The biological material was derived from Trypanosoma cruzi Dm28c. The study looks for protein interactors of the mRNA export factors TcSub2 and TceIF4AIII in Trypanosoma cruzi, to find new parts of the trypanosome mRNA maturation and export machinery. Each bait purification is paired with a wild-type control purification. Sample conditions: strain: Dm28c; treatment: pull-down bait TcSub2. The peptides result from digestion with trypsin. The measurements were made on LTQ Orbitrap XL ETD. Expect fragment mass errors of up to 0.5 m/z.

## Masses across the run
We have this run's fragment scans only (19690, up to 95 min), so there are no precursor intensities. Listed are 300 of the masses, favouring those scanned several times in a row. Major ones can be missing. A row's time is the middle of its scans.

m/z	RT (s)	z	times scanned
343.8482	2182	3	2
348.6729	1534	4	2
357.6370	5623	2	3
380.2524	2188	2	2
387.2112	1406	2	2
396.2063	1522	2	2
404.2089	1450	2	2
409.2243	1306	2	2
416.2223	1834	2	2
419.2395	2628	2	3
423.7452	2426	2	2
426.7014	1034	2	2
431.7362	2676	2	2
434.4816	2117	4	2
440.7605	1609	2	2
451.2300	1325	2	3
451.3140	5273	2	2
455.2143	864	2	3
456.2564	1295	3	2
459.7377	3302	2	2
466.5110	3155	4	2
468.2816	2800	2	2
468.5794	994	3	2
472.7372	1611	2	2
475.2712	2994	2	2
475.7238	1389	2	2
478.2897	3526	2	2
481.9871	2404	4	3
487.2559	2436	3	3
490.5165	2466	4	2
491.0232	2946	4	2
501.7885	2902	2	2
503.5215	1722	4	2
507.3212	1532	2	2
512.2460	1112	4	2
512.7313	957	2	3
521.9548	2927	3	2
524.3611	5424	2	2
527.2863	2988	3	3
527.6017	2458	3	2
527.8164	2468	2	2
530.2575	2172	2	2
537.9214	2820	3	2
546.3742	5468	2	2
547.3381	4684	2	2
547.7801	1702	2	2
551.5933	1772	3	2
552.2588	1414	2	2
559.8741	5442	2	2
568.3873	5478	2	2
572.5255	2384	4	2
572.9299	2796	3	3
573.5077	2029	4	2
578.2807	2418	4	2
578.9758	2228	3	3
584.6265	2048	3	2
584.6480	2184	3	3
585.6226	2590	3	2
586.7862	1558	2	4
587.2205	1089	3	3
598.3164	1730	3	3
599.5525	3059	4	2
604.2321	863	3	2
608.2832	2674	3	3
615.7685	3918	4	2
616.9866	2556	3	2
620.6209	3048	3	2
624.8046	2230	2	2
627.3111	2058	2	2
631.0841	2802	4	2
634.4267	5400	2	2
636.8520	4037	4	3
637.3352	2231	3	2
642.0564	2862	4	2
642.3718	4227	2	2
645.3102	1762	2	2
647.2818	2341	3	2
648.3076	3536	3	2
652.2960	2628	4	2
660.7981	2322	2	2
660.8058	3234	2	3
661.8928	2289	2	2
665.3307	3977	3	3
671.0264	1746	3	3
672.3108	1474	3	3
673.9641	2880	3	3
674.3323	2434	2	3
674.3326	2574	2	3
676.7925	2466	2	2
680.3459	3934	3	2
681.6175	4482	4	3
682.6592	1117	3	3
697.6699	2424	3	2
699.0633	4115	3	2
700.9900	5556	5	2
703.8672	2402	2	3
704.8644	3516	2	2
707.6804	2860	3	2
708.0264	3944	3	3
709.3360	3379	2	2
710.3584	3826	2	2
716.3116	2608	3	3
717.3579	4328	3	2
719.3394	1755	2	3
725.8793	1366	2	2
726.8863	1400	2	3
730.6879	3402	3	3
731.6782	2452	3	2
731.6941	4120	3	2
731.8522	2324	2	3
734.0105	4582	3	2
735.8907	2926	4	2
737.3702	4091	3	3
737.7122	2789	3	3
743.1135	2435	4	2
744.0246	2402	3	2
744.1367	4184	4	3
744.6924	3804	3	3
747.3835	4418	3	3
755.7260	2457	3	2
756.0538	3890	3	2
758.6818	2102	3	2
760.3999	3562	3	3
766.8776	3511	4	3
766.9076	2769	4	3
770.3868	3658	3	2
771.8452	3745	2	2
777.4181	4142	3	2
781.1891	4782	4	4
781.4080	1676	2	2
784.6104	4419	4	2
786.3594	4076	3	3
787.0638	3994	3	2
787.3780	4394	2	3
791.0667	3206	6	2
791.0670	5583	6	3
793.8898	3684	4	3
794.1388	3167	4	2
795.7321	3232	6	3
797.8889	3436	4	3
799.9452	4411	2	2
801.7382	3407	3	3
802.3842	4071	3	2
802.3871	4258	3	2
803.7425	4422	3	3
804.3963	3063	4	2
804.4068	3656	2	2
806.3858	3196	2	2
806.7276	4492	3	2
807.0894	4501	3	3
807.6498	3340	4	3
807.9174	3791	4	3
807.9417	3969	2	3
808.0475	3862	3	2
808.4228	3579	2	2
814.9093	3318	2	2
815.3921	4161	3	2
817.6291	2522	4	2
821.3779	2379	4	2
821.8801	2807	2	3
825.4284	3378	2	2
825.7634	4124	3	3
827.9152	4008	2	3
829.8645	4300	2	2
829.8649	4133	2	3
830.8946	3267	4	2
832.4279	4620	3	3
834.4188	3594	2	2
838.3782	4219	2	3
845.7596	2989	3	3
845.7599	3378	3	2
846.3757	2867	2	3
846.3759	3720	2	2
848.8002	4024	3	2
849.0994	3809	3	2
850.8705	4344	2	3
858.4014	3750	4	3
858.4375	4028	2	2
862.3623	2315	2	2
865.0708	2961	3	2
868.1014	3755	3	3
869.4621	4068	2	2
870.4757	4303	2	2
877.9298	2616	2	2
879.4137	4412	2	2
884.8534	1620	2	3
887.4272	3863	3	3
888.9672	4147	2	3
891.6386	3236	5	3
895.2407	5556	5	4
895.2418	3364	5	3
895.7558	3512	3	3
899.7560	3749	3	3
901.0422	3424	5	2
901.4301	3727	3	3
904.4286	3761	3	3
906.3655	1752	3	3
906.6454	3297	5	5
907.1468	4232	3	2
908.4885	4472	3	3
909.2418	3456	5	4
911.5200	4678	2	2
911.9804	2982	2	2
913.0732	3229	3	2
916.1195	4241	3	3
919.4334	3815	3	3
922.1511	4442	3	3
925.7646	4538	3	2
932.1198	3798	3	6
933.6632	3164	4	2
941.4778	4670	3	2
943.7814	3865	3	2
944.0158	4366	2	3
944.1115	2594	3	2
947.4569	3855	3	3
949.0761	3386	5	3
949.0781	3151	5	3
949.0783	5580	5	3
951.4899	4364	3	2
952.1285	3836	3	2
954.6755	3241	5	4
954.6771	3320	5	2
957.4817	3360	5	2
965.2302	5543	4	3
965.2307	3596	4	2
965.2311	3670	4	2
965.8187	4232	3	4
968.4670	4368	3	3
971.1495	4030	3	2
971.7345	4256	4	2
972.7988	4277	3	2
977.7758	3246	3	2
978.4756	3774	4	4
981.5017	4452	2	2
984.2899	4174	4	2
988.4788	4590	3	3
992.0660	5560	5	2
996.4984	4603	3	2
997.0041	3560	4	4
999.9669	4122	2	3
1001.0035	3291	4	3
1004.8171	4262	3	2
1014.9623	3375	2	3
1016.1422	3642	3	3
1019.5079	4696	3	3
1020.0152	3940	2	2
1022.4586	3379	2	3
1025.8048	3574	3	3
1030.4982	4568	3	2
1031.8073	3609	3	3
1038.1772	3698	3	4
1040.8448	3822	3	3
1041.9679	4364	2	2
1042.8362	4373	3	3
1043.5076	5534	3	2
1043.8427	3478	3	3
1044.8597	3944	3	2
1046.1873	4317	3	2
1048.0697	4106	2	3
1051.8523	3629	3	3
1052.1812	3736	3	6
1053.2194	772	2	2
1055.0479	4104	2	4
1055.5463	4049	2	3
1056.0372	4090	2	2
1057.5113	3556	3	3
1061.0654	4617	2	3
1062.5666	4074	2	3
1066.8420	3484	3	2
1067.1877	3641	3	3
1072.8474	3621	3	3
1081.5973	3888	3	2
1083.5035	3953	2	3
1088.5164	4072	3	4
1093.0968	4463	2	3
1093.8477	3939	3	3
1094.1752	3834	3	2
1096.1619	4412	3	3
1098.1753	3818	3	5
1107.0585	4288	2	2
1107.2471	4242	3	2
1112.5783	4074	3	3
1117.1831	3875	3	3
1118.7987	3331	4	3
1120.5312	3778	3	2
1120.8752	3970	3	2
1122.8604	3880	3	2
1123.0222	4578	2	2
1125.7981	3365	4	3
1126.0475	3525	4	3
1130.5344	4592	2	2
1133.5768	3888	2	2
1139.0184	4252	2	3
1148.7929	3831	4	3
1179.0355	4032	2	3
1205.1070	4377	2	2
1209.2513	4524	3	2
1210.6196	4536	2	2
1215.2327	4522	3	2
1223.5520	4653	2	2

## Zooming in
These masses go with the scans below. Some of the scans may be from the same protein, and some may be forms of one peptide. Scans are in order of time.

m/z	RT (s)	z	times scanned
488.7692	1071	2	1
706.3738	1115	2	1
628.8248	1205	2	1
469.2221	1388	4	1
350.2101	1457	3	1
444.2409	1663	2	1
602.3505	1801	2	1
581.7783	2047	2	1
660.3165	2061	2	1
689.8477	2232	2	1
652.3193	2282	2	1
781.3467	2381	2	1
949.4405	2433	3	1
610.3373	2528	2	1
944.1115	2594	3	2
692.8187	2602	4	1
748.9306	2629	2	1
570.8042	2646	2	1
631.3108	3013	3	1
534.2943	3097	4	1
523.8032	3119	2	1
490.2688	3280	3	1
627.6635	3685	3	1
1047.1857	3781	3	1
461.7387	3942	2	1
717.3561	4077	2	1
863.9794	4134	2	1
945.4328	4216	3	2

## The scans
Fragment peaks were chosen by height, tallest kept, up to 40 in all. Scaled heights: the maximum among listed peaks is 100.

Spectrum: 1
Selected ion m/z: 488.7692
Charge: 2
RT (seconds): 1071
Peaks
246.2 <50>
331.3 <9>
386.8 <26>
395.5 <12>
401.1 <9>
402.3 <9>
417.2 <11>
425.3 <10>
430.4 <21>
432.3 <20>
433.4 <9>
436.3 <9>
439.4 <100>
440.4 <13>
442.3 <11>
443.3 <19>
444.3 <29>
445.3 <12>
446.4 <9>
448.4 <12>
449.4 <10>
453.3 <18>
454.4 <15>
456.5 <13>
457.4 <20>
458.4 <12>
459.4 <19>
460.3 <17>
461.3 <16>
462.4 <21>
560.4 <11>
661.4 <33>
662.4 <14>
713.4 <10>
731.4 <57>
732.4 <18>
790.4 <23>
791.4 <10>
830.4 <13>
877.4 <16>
Possible identities:
1. VSETKGEVK | secure
Protein: Uncharacterized protein (TCDM_00495, V5BBT3)
Ions assigned:
246.2	y2
432.3	y4
560.4	y5
661.4	y6
331.3	y6^2
790.4	y7
877.4	y8
439.4	y8^2
417.2	b4
731.4	b7
830.4	b8
713.4	b7-18
662.4	y6+i
732.4	b7+i
791.4	y7+i

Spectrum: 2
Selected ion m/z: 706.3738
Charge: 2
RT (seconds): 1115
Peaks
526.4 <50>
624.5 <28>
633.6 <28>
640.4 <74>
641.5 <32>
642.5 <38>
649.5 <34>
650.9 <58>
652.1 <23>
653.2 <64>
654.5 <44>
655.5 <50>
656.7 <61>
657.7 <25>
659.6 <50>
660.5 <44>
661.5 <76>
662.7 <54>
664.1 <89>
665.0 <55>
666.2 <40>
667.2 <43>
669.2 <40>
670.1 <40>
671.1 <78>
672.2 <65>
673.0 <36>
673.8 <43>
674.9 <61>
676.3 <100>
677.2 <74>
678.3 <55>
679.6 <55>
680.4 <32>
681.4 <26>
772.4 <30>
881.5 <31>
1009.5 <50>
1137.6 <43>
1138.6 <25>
Possible identities:
1. RVQAANGPSQQQK | secure
Protein: Uncharacterized protein (TCDM_00495, V5BBT3)
Ions assigned:
772.4	y7
526.4	b5
640.4	b6
881.5	b9
1009.5	b10
1137.6	b11
633.6	b12^2
624.5	b12-18^2
641.5	b6+i
1138.6	b11+i

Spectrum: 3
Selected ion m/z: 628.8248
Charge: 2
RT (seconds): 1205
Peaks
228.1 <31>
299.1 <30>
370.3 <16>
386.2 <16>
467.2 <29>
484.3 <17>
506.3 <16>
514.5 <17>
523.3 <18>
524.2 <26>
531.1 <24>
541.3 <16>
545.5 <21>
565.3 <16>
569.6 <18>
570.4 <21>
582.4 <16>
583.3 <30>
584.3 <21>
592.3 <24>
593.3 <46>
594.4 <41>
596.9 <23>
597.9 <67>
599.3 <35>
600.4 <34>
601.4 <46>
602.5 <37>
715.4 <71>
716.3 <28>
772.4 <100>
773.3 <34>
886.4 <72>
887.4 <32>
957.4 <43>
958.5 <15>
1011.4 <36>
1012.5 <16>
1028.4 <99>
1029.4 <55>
Possible identities:
1. VQAANGPSQQQK at M+1 | secure
Protein: Uncharacterized protein (TCDM_00495, V5BBT3)
Ions assigned:
531.1	y4
715.4	y6
772.4	y7
886.4	y8
957.4	y9
1028.4	y10
228.1	b2
299.1	b3
370.3	b4
484.3	b5
541.3	b6
386.2	y3-17
467.2	b5-17
523.3	b6-18
524.2	b6-17
716.3	y6+i
773.3	y7+i
887.4	y8+i
958.5	y9+i
1029.4	y10+i

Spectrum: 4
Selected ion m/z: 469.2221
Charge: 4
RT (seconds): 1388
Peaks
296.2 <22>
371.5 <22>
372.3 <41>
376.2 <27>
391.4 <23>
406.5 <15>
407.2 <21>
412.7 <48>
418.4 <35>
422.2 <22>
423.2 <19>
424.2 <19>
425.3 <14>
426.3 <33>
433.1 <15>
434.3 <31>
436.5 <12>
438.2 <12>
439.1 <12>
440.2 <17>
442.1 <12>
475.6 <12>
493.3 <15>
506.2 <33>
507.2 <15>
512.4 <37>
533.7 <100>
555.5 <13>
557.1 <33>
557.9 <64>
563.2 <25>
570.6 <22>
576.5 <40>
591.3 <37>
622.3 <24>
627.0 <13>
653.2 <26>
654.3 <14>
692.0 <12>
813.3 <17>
Possible identities: unassigned

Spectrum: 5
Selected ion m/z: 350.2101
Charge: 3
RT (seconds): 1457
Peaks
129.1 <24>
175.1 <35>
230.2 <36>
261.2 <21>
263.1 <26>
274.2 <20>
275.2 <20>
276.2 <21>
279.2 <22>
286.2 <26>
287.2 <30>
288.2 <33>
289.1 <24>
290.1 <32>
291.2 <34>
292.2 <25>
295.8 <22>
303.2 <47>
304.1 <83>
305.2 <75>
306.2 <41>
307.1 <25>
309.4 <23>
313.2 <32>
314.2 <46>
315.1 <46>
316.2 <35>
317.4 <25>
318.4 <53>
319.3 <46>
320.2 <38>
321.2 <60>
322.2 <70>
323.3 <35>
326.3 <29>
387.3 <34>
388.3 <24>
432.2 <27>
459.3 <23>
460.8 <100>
Possible identities:
1. KFAAGDAIKK | secure
Protein: Uncharacterized protein (TCDM_00495, V5BBT3)
Ions assigned:
459.3	y4
288.2	y5^2
387.3	y8^2
460.8	y9^2
276.2	b2
295.8	b6^2

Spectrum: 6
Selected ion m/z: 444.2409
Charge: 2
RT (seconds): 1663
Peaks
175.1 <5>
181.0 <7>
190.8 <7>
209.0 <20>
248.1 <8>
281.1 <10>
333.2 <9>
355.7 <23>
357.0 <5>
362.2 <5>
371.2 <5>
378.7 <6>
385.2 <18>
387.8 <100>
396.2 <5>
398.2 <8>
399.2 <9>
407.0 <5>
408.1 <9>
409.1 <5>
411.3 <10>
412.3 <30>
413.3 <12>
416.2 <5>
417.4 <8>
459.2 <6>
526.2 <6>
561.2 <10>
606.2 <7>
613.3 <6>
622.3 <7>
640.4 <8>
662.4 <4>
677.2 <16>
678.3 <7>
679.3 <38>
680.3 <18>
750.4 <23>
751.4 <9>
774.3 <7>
Possible identities:
1. HAGFLNTK | secure
Protein: Large ribosomal subunit protein eL28 (O00822)
Ions assigned:
362.2	y3
679.3	y6
750.4	y7
209.0	b2
526.2	b5
640.4	b6
662.4	y6-17
181.0	a2
248.1	y2 or b3-18
680.3	y6+i
751.4	y7+i

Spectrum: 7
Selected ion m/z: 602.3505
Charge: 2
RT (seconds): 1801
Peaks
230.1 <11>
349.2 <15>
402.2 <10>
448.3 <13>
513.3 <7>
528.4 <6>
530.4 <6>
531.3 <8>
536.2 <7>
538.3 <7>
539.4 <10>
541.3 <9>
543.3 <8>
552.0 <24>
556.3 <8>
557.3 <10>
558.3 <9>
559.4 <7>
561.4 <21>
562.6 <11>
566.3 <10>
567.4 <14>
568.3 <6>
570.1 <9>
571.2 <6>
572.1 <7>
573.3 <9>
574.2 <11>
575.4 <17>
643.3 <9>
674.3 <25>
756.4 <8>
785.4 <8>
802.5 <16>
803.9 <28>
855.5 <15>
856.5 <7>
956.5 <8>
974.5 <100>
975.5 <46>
Possible identities:
1. TKGDQILVTTK | secure
Protein: a variant or close relative of Large ribosomal subunit protein eL28 (O00822)
Ions assigned:
349.2	y3
448.3	y4
561.4	y5
674.3	y6
802.5	y7
974.5	y9
552.0	y10^2
230.1	b2
402.2	b4
530.4	b5
643.3	b6
756.4	b7
855.5	b8
956.5	b9
785.4	y7-17
513.3	b5-17
856.5	b8+i
975.5	y9+i

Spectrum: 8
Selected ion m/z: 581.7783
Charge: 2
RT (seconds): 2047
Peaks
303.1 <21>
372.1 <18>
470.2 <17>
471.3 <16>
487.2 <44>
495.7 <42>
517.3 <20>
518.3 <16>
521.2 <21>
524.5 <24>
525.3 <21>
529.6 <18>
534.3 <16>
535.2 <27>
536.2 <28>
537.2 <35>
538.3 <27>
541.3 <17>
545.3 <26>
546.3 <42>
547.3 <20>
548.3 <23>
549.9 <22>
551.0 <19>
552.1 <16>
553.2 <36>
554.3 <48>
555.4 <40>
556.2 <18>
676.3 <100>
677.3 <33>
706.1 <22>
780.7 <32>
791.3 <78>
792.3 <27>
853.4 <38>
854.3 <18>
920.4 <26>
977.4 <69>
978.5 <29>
Possible identities:
1. NAGEDPYIGAR | secure
Protein: Structural maintenance of chromosomes protein (C4B63_31g46, A0A2V2VAM6)
Ions assigned:
303.1	y3
676.3	y6
791.3	y7
920.4	y8
977.4	y9
372.1	b4
487.2	b5
470.2	b5-17
677.3	y6+i
792.3	y7+i
978.5	y9+i

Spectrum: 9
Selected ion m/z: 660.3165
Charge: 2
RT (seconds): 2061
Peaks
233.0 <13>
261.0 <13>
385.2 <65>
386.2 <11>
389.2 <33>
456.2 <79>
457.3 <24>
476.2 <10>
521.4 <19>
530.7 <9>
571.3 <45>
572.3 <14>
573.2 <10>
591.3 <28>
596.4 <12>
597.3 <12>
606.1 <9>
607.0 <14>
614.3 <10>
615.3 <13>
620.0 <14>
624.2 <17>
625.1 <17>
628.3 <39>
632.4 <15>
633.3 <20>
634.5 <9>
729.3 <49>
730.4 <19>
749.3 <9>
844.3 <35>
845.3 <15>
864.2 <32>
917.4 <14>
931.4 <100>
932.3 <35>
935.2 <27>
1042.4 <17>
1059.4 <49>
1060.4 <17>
Possible identities:
1. M[Oxidation]LQSDSADAPLR | secure
Protein: Uncharacterized protein (TCDM_00495, V5BBT3)
Ions assigned:
385.2	y3
456.2	y4
571.3	y5
729.3	y7
844.3	y8
931.4	y9
1059.4	y10
530.7	y10^2
261.0	b2
389.2	b3
476.2	b4
749.3	b7
864.2	b8
935.2	b9
624.2	y6-18
1042.4	y10-17
233.0	a2
386.2	y3+i
457.3	y4+i
572.3	y5+i
730.4	y7+i
845.3	y8+i
932.3	y9+i
1060.4	y10+i

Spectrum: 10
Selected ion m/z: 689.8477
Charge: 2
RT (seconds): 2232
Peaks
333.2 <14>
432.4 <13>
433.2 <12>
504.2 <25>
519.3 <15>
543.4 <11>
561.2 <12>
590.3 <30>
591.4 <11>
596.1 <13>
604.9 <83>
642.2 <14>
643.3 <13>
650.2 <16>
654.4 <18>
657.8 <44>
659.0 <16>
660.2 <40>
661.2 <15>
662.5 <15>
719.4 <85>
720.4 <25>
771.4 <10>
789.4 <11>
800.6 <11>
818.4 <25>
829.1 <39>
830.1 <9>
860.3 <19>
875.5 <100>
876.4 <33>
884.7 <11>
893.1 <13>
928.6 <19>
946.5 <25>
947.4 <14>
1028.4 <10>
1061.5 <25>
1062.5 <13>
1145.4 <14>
Possible identities:
1. AVM[Oxidation]DAGVEASVVSK | secure
Protein: Large ribosomal subunit protein eL28 (O00822)
Ions assigned:
333.2	y3
432.4	y4
519.3	y5
590.3	y6
719.4	y7
818.4	y8
875.5	y9
946.5	y10
1061.5	y11
604.9	y12^2
654.4	y13^2
504.2	b5
561.2	b6
660.2	b7
789.4	b8
860.3	b9
1145.4	b12
642.2	b7-18
1028.4	b11-18
591.4	y6+i
661.2	b7+i
720.4	y7+i
876.4	y9+i
1062.5	y11+i

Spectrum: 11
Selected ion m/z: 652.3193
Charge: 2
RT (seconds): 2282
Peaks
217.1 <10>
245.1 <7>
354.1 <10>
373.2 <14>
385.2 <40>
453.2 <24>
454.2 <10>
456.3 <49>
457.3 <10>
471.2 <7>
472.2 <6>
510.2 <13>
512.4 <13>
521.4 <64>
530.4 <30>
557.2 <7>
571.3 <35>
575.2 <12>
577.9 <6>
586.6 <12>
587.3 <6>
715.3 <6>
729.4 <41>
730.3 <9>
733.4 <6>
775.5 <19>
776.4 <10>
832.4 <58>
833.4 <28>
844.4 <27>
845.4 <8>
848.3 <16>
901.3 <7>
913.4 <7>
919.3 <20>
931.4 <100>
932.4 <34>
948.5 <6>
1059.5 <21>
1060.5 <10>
Compared with scan 9, this peptide measures about 15.99 Da lighter. The peaks in common include that scan's y3, y4, y5, y7, y8, y9, y10 and y10^2. Shifted by that mass: that scan's b2 to 245.1, b3 to 373.2, b7 to 733.4, b8 to 848.3, b9 to 919.3.
Possible identities:
1. MLQSDSADAPLR | secure
Protein: Uncharacterized protein (TCDM_00495, V5BBT3)
Ions assigned:
385.2	y3
456.3	y4
571.3	y5
729.4	y7
844.4	y8
931.4	y9
1059.5	y10
530.4	y10^2
245.1	b2
373.2	b3
575.2	b5
733.4	b7
848.3	b8
919.3	b9
913.4	y9-18
521.4	y10-18^2
577.9	y11-18^2
557.2	b5-18
715.3	b7-18
901.3	b9-18
217.1	a2
457.3	y4+i
730.3	y7+i
845.4	y8+i
932.4	y9+i
1060.5	y10+i

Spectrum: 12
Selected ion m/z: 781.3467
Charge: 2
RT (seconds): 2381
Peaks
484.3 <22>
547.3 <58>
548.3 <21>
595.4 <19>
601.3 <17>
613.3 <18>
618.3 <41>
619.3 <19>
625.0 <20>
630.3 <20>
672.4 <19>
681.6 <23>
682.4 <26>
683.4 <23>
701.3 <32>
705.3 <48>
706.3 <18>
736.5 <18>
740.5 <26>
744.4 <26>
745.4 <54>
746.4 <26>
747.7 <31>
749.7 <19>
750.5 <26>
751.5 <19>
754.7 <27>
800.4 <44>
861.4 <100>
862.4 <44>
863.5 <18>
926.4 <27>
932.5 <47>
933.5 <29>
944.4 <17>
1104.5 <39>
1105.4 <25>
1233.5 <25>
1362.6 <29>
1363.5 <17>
Possible identities:
1. AQEEGDAVGSAWEGR | secure
Protein: Splicing factor 3a (TCDM_01410, V5DQL3)
Ions assigned:
547.3	y4
618.3	y5
705.3	y6
861.4	y8
932.5	y9
1104.5	y11
1233.5	y12
1362.6	y13
630.3	b6
701.3	b7
800.4	b8
944.4	b10
601.3	y5-17
744.4	y7-18
613.3	b6-17
926.4	b10-18
548.3	y4+i
619.3	y5+i
706.3	y6+i
862.4	y8+i
933.5	y9+i
1105.4	y11+i
1363.5	y13+i

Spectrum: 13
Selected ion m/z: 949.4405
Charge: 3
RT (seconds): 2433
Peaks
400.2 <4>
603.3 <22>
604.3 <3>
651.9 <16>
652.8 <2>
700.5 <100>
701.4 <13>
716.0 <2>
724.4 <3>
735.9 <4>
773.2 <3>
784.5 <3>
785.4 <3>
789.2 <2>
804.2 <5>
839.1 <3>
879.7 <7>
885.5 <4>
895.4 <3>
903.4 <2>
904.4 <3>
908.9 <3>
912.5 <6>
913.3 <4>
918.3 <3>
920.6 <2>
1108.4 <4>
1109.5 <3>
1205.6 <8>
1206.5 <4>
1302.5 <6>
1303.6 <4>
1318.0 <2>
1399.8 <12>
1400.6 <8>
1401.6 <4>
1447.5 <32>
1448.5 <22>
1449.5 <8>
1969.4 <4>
Possible identities:
1. MFHQGM[Oxidation]QYSSYAPPPPVQQQQPQR | uncertain
2. M[Oxidation]FHQGMQYSSYAPPPPVQQQQPQR | uncertain
These differ only in where the modification sits.
Protein: Uncharacterized protein (TCDM_00495, V5BBT3)
Ions assigned, assuming the first:
400.2	y3
784.5	y6
912.5	y7
1205.6	y10
603.3	y10^2
1302.5	y11
651.9	y11^2
1399.8	y12
700.5	y12^2
735.9	y13^2
904.4	y16^2
1447.5	b12
724.4	b12^2
773.2	b13^2
918.3	b16^2
1206.5	y10+i
1303.6	y11+i
1400.6	y12+i
1448.5	b12+i

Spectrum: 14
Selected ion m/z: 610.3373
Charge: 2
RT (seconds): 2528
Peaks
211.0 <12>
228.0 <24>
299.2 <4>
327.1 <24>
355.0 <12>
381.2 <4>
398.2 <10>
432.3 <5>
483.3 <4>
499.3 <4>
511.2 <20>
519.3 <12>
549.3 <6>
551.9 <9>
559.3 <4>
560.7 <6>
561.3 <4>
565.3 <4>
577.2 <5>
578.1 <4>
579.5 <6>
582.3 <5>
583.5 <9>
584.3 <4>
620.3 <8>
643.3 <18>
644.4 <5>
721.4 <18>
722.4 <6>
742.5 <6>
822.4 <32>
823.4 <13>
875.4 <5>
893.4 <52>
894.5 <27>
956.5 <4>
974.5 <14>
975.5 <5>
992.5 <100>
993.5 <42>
Possible identities:
1. VQVATTTSWVK | secure
Protein: Uncharacterized protein (TCDM_00495, V5BBT3)
Ions assigned:
432.3	y3
519.3	y4
620.3	y5
721.4	y6
822.4	y7
893.4	y8
992.5	y9
228.0	b2
327.1	b3
398.2	b4
499.3	b5
974.5	b9
875.4	y8-18
551.9	y10-18^2
211.0	b2-17
381.2	b4-17
582.3	b6-18
956.5	b9-18
299.2	a3
722.4	y6+i
823.4	y7+i
894.5	y8+i
993.5	y9+i

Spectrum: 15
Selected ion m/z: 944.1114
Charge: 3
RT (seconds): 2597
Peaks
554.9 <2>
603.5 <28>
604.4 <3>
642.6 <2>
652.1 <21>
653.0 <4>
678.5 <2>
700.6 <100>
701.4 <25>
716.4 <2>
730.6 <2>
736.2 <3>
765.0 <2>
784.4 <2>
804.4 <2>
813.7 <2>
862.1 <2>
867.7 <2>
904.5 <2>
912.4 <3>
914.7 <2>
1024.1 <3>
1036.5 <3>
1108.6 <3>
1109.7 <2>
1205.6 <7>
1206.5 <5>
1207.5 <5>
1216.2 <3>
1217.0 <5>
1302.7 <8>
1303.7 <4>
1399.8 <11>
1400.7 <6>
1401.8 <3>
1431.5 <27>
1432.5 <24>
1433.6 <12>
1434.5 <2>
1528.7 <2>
Possible identities:
1. MFHQGMQYSSYAPPPPVQQQQPQR | probable
Protein: Uncharacterized protein (TCDM_00495, V5BBT3)
Ions assigned:
784.4	y6
912.4	y7
1108.6	y9
1205.6	y10
603.5	y10^2
1302.7	y11
652.1	y11^2
1399.8	y12
700.6	y12^2
736.2	y13^2
904.5	y16^2
1431.5	b12
1528.7	b13
765.0	b13^2
862.1	b15^2
1024.1	b18^2
1216.2	b21^2
1109.7	y9+i
1206.5	y10+i
1303.7	y11+i
1400.7	y12+i
1432.5	b12+i

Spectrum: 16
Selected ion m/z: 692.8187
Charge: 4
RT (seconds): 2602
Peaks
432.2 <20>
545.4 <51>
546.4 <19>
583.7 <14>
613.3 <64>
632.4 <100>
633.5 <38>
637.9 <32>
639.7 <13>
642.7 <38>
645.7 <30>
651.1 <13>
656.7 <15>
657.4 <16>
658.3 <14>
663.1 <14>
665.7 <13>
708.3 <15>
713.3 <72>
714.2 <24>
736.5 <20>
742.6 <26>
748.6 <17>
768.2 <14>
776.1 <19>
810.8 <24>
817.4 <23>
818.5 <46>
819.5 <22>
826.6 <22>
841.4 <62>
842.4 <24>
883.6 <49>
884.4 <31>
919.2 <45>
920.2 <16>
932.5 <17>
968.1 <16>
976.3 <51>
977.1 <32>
Possible identities:
1. GQHWGSQPGHTVDYTNANWSLQER | probable
Protein: Uncharacterized protein (TCDM_00495, V5BBT3)
Ions assigned:
432.2	y3
545.4	y4
632.4	y5
818.5	y6
932.5	y7
776.1	b14^2
826.6	b15^2
883.6	b16^2
919.2	b17^2
613.3	b17^3
976.3	b18^2
713.3	b19^3
817.4	b15-18^2
546.4	y4+i
633.5	y5+i
819.5	y6+i

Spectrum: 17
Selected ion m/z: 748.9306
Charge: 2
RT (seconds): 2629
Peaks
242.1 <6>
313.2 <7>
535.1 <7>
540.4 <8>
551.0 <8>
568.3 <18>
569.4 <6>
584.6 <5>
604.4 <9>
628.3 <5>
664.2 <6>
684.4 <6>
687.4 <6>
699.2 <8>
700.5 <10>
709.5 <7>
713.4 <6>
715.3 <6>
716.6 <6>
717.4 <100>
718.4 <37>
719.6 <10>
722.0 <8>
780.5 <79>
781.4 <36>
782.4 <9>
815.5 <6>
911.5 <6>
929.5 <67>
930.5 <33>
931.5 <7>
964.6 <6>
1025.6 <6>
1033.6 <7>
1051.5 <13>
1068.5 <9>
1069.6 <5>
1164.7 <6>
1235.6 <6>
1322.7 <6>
Possible identities:
1. AVAAVRPDLASIASR | secure
Protein: Large ribosomal subunit protein eL28 (O00822)
Ions assigned:
604.4	y6
717.4	y7
929.5	y9
628.3	y12^2
713.4	y14^2
242.1	b3
313.2	b4
568.3	b6
780.5	b8
964.6	b10
1051.5	b11
1164.7	b12
1235.6	b13
1322.7	b14
700.5	y7-17
815.5	y8-17
911.5	y9-18
1068.5	y10-17
1033.6	b11-18
540.4	a6
569.4	b6+i
718.4	y7+i
781.4	b8+i
930.5	y9+i
1069.6	y10-17+i

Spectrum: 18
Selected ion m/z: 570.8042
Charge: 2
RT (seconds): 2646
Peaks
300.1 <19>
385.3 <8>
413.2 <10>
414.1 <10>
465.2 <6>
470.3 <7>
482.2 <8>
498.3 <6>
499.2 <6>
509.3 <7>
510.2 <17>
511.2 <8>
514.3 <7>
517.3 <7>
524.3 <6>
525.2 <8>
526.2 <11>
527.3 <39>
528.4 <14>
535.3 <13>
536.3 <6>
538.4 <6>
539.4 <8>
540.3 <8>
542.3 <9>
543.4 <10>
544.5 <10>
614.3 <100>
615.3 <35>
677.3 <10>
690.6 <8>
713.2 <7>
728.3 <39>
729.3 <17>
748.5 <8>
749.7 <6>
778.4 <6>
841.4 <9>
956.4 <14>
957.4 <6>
Possible identities:
1. ALDLNPENVR | secure
Protein: Hsc70-interacting protein (TCDM_02981, V5BUJ8)
Ions assigned:
517.3	y4
614.3	y5
728.3	y6
841.4	y7
956.4	y8
535.3	y9^2
300.1	b3
413.2	b4
527.3	b5
526.2	y9-18^2
509.3	b5-18
510.2	b5-17
385.3	a4
511.2	b5-17+i
528.4	b5+i
615.3	y5+i
729.3	y6+i
957.4	y8+i

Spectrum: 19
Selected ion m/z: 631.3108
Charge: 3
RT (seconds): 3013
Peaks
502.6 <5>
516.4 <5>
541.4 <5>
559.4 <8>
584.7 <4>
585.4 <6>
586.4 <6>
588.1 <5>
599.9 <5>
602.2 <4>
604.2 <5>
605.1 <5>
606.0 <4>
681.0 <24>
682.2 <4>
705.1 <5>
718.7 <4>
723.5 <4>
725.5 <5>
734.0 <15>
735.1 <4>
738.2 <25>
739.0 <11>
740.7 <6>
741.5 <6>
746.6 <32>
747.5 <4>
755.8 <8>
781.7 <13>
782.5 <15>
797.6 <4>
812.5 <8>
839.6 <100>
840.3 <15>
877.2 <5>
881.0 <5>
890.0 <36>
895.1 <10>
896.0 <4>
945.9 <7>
Possible identities:
1. ITDAMNEIESLRGEASR | probable
Protein: Structural maintenance of chromosomes protein (C4B63_31g46, A0A2V2VAM6)
Ions assigned:
559.4	y10^2
681.0	y12^2
746.6	y13^2
781.7	y14^2
839.6	y15^2
890.0	y16^2

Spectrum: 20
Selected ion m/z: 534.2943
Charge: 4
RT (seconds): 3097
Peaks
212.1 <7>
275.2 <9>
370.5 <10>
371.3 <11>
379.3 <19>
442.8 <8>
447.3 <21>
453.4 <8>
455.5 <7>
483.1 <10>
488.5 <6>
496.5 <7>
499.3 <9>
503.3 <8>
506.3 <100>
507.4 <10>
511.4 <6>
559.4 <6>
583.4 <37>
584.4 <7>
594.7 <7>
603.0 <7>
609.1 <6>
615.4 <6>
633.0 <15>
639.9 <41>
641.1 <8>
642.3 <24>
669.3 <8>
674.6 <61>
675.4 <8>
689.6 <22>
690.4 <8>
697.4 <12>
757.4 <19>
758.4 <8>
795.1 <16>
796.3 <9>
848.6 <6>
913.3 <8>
Possible identities:
1. IPVEAEEHLFLVPNVGDKK | secure
Protein: Nucleoporin (C4B63_189g12, A0A2V2UKY0)
Ions assigned:
275.2	y2
447.3	y4
757.4	y7
379.3	y7^2
615.4	y11^2
499.3	y13^3
848.6	y15^2
913.3	y16^2
609.1	y16^3
674.6	y18^3
453.4	b8^2
583.4	b10^2
639.9	b11^2
689.6	b12^2
795.1	b14^2
642.3	y17^3 or y6-18
758.4	y7+i

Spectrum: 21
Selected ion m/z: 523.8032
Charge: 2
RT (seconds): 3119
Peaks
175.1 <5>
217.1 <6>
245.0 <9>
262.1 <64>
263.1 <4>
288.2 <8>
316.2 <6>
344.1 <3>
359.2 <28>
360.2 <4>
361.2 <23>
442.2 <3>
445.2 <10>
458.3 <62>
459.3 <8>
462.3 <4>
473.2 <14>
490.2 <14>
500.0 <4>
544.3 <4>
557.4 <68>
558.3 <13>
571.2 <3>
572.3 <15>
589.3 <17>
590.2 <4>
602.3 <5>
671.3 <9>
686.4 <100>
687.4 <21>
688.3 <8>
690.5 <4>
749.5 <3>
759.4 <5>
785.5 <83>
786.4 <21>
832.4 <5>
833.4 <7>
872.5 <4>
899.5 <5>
Possible identities:
1. FGGVLEK[Formyl]IR | uncertain
2. FGGVELK[Formyl]IR | outside chance
The order of two neighbouring residues is in doubt.
Protein: Splicing factor 3a (TCDM_01410, V5DQL3), if the peptide is right
Ions assigned, assuming the first:
175.1	y1
288.2	y2
686.4	y5
785.5	y6
899.5	y8
262.1	b3
361.2	b4
759.4	b7
872.5	b8
245.0	b3-17
687.4	y5+i
786.4	y6+i

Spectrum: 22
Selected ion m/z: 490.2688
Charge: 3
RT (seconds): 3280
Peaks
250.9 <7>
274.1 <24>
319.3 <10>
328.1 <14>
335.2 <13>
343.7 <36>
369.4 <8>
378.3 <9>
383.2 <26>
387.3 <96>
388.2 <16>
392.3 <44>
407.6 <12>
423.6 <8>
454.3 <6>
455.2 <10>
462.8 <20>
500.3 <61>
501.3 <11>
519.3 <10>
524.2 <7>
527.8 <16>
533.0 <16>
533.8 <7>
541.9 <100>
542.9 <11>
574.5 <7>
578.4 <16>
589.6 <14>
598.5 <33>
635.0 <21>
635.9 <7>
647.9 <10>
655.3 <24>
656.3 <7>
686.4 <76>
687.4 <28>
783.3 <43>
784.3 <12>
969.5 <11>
Possible identities:
1. THSTDLQWLLVR | secure
Protein: Large ribosomal subunit protein eL28 (O00822)
Ions assigned:
274.1	y2
387.3	y3
500.3	y4
250.9	y4^2
686.4	y5
343.7	y5^2
407.6	y6^2
655.3	b6
328.1	b6^2
783.3	b7
392.3	b7^2
969.5	b8
541.9	b9^2
598.5	b10^2
647.9	b11^2
524.2	b5-18
319.3	b6-18^2
383.2	b7-18^2
388.2	y3+i
501.3	y4+i
656.3	b6+i
687.4	y5+i
784.3	b7+i

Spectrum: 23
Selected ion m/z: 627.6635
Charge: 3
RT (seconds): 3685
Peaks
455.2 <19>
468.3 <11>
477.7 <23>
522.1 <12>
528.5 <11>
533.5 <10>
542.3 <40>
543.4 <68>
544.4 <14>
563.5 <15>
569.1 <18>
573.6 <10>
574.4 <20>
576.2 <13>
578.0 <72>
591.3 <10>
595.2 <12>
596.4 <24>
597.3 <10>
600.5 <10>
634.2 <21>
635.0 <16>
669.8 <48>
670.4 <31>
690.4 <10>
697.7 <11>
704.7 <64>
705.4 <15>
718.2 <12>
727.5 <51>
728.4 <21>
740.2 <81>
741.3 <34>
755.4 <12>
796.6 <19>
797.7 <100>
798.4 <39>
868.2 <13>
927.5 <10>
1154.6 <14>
Possible identities:
1. DHFILQEAEAIAPIADK | secure
Protein: Splicing factor 3a (TCDM_01410, V5DQL3)
Ions assigned:
543.4	y5
727.5	y7
927.5	y9
477.7	b8^2
542.3	b9^2
1154.6	b10
578.0	b10^2
634.2	b11^2
669.8	b12^2
868.2	b16^2
596.4	y6-18
533.5	b9-18^2
544.4	y5+i
597.3	y6-18+i
728.4	y7+i

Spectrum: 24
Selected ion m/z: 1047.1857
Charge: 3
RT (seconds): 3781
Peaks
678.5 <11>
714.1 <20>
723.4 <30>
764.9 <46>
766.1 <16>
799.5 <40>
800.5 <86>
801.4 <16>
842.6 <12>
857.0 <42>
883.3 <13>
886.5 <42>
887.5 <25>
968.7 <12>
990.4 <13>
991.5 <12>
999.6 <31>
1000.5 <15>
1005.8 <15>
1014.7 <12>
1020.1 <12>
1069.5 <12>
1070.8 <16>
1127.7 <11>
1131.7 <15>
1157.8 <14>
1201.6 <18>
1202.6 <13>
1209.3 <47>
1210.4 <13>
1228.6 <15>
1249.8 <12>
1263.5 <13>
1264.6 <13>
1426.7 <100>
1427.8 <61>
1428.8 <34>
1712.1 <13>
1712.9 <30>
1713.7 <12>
Possible identities: unassigned

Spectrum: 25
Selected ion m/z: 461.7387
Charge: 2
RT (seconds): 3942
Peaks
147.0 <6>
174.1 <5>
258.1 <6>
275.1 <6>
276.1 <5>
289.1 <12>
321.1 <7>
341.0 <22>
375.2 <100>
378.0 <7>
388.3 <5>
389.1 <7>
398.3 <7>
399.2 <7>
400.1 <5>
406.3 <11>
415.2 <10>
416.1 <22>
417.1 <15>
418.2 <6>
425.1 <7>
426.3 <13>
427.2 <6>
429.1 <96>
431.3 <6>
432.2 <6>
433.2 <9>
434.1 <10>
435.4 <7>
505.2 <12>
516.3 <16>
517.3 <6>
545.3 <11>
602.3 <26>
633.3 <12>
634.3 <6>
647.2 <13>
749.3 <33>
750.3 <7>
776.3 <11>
Possible identities:
1. [Acetyl]-MFGGVLEK | secure
Protein: Splicing factor 3a (TCDM_01410, V5DQL3)
Ions assigned:
147.0	y1
276.1	y2
389.1	y3
545.3	y5
602.3	y6
749.3	y7
375.2	y7^2
174.1	b1
321.1	b2
378.0	b3
647.2	b6
776.3	b7
258.1	y2-18
516.3	b5-18
517.3	b5-18+i
750.3	y7+i

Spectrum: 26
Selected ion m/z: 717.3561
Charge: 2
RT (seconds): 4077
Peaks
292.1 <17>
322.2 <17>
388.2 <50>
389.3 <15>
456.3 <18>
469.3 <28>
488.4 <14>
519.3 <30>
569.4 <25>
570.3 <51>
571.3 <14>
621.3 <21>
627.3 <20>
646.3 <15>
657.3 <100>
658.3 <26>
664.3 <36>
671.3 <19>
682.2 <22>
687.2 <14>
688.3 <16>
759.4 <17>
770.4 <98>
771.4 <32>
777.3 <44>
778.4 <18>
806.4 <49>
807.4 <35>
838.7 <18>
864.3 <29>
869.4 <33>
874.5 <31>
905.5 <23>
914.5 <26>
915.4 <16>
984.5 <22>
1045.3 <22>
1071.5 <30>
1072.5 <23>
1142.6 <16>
Possible identities:
1. GYAASDVISTFFR | secure
Protein: Replication factor C (TCDM_07584, V5DA61)
Ions assigned:
322.2	y2
469.3	y3
570.3	y4
657.3	y5
770.4	y6
869.4	y7
984.5	y8
1071.5	y9
1142.6	y10
292.1	b3
664.3	b7
777.3	b8
864.3	b9
646.3	b7-18
759.4	b8-18
571.3	y4+i
658.3	y5+i
771.4	y6+i
778.4	b8+i
1072.5	y9+i

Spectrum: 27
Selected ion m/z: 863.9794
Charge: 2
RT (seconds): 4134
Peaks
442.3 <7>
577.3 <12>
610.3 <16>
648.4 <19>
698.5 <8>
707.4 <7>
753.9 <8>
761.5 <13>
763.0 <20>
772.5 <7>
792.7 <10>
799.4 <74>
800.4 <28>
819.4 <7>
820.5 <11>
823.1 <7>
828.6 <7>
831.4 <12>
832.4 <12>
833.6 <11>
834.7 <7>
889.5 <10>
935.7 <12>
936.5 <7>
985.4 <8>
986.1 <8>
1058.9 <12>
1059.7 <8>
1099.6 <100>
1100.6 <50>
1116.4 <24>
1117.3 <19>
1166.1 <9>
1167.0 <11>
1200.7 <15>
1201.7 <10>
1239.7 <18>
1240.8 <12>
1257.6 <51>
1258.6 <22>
Possible identities:
1. IAEGVGTPLQLASMLAR | secure
Protein: Replication factor C (TCDM_07584, V5DA61)
Ions assigned:
577.3	y5
648.4	y6
761.5	y7
889.5	y8
1099.6	y10
1200.7	y11
1257.6	y12
1239.7	y12-18
698.5	y14-18^2
763.0	y15-18^2
610.3	b7-18
820.5	b9-18
442.3	a5
1100.6	y10+i
1201.7	y11+i
1240.8	y12-18+i
1258.6	y12+i

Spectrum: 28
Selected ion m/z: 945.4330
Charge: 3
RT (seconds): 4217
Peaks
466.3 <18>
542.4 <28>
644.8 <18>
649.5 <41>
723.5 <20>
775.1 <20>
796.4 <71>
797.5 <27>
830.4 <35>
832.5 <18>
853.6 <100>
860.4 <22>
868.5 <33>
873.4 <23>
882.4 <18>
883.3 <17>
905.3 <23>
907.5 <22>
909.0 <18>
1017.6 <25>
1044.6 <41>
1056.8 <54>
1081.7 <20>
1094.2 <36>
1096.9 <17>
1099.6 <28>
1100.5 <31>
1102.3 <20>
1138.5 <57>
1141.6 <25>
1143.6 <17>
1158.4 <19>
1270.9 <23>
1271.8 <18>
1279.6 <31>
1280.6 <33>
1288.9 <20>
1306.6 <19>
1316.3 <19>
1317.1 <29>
Possible identities: unassigned

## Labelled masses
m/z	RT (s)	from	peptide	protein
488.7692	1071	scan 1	VSETKGEVK	Uncharacterized protein (V5BBT3)
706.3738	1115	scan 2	RVQAANGPSQQQK	Uncharacterized protein (V5BBT3)
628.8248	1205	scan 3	VQAANGPSQQQK at M+1	Uncharacterized protein (V5BBT3)
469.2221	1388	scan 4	unlabelled	-
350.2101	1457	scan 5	KFAAGDAIKK	Uncharacterized protein (V5BBT3)
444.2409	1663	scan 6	HAGFLNTK	Large ribosomal subunit protein eL28 (O00822)
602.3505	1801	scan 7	TKGDQILVTTK	a variant or close relative of Large ribosomal subunit protein eL28 (O00822)
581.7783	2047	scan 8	NAGEDPYIGAR	Structural maintenance of chromosomes protein (A0A2V2VAM6)
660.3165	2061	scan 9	M[Oxidation]LQSDSADAPLR	Uncharacterized protein (V5BBT3)
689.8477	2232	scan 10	AVM[Oxidation]DAGVEASVVSK	Large ribosomal subunit protein eL28 (O00822)
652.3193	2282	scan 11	MLQSDSADAPLR	Uncharacterized protein (V5BBT3)
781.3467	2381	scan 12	AQEEGDAVGSAWEGR	Splicing factor 3a (V5DQL3)
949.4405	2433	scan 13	MFHQGM[Oxidation]QYSSYAPPPPVQQQQPQR (site uncertain)	Uncharacterized protein (V5BBT3)
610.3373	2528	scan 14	VQVATTTSWVK	Uncharacterized protein (V5BBT3)
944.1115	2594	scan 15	MFHQGMQYSSYAPPPPVQQQQPQR	Uncharacterized protein (V5BBT3)
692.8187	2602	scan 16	GQHWGSQPGHTVDYTNANWSLQER	Uncharacterized protein (V5BBT3)
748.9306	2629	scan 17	AVAAVRPDLASIASR	Large ribosomal subunit protein eL28 (O00822)
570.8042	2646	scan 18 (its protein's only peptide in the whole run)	ALDLNPENVR	Hsc70-interacting protein (V5BUJ8) (rests on one peptide)
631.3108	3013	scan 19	ITDAMNEIESLRGEASR	Structural maintenance of chromosomes protein (A0A2V2VAM6)
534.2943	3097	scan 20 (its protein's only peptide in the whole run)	IPVEAEEHLFLVPNVGDKK	Nucleoporin (A0A2V2UKY0) (rests on one peptide)
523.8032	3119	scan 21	FGGVLEK[Formyl]IR (only a guess)	Splicing factor 3a (V5DQL3), if the peptide is right
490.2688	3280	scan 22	THSTDLQWLLVR	Large ribosomal subunit protein eL28 (O00822)
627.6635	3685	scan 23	DHFILQEAEAIAPIADK	Splicing factor 3a (V5DQL3)
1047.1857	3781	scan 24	unlabelled	-
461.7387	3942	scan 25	[Acetyl]-MFGGVLEK	Splicing factor 3a (V5DQL3)
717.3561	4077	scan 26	GYAASDVISTFFR	Replication factor C (V5DA61)
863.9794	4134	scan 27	IAEGVGTPLQLASMLAR	Replication factor C (V5DA61)
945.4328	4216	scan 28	unlabelled	-

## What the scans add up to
- Scans 1, 2, 3, 5, 9, 11, 13, 14, 15 and 16: 8 peptides of Uncharacterized protein (TCDM_00495, V5BBT3). These scans cover residues 7-15, 29-38, 52-75, 247-270, 274-297 and 307-318 of its 337 residues.
- Scans 6, 7, 10, 17 and 22: 5 peptides of Large ribosomal subunit protein eL28 (O00822) or of its close relatives.
- Scans 8 and 19: 2 peptides of Structural maintenance of chromosomes protein (C4B63_31g46, A0A2V2VAM6). These scans cover residues 710-726 and 1062-1072 of its 1200 residues.
- Scans 12, 23 and 25: 3 peptides of Splicing factor 3a (TCDM_01410, V5DQL3). These scans cover residues 1-8, 42-58 and 156-170 of its 537 residues. Scan 21 may belong here too.
- Scans 26 and 27: 2 peptides of Replication factor C (TCDM_07584, V5DA61). These scans cover residues 145-157 and 185-201 of its 208 residues.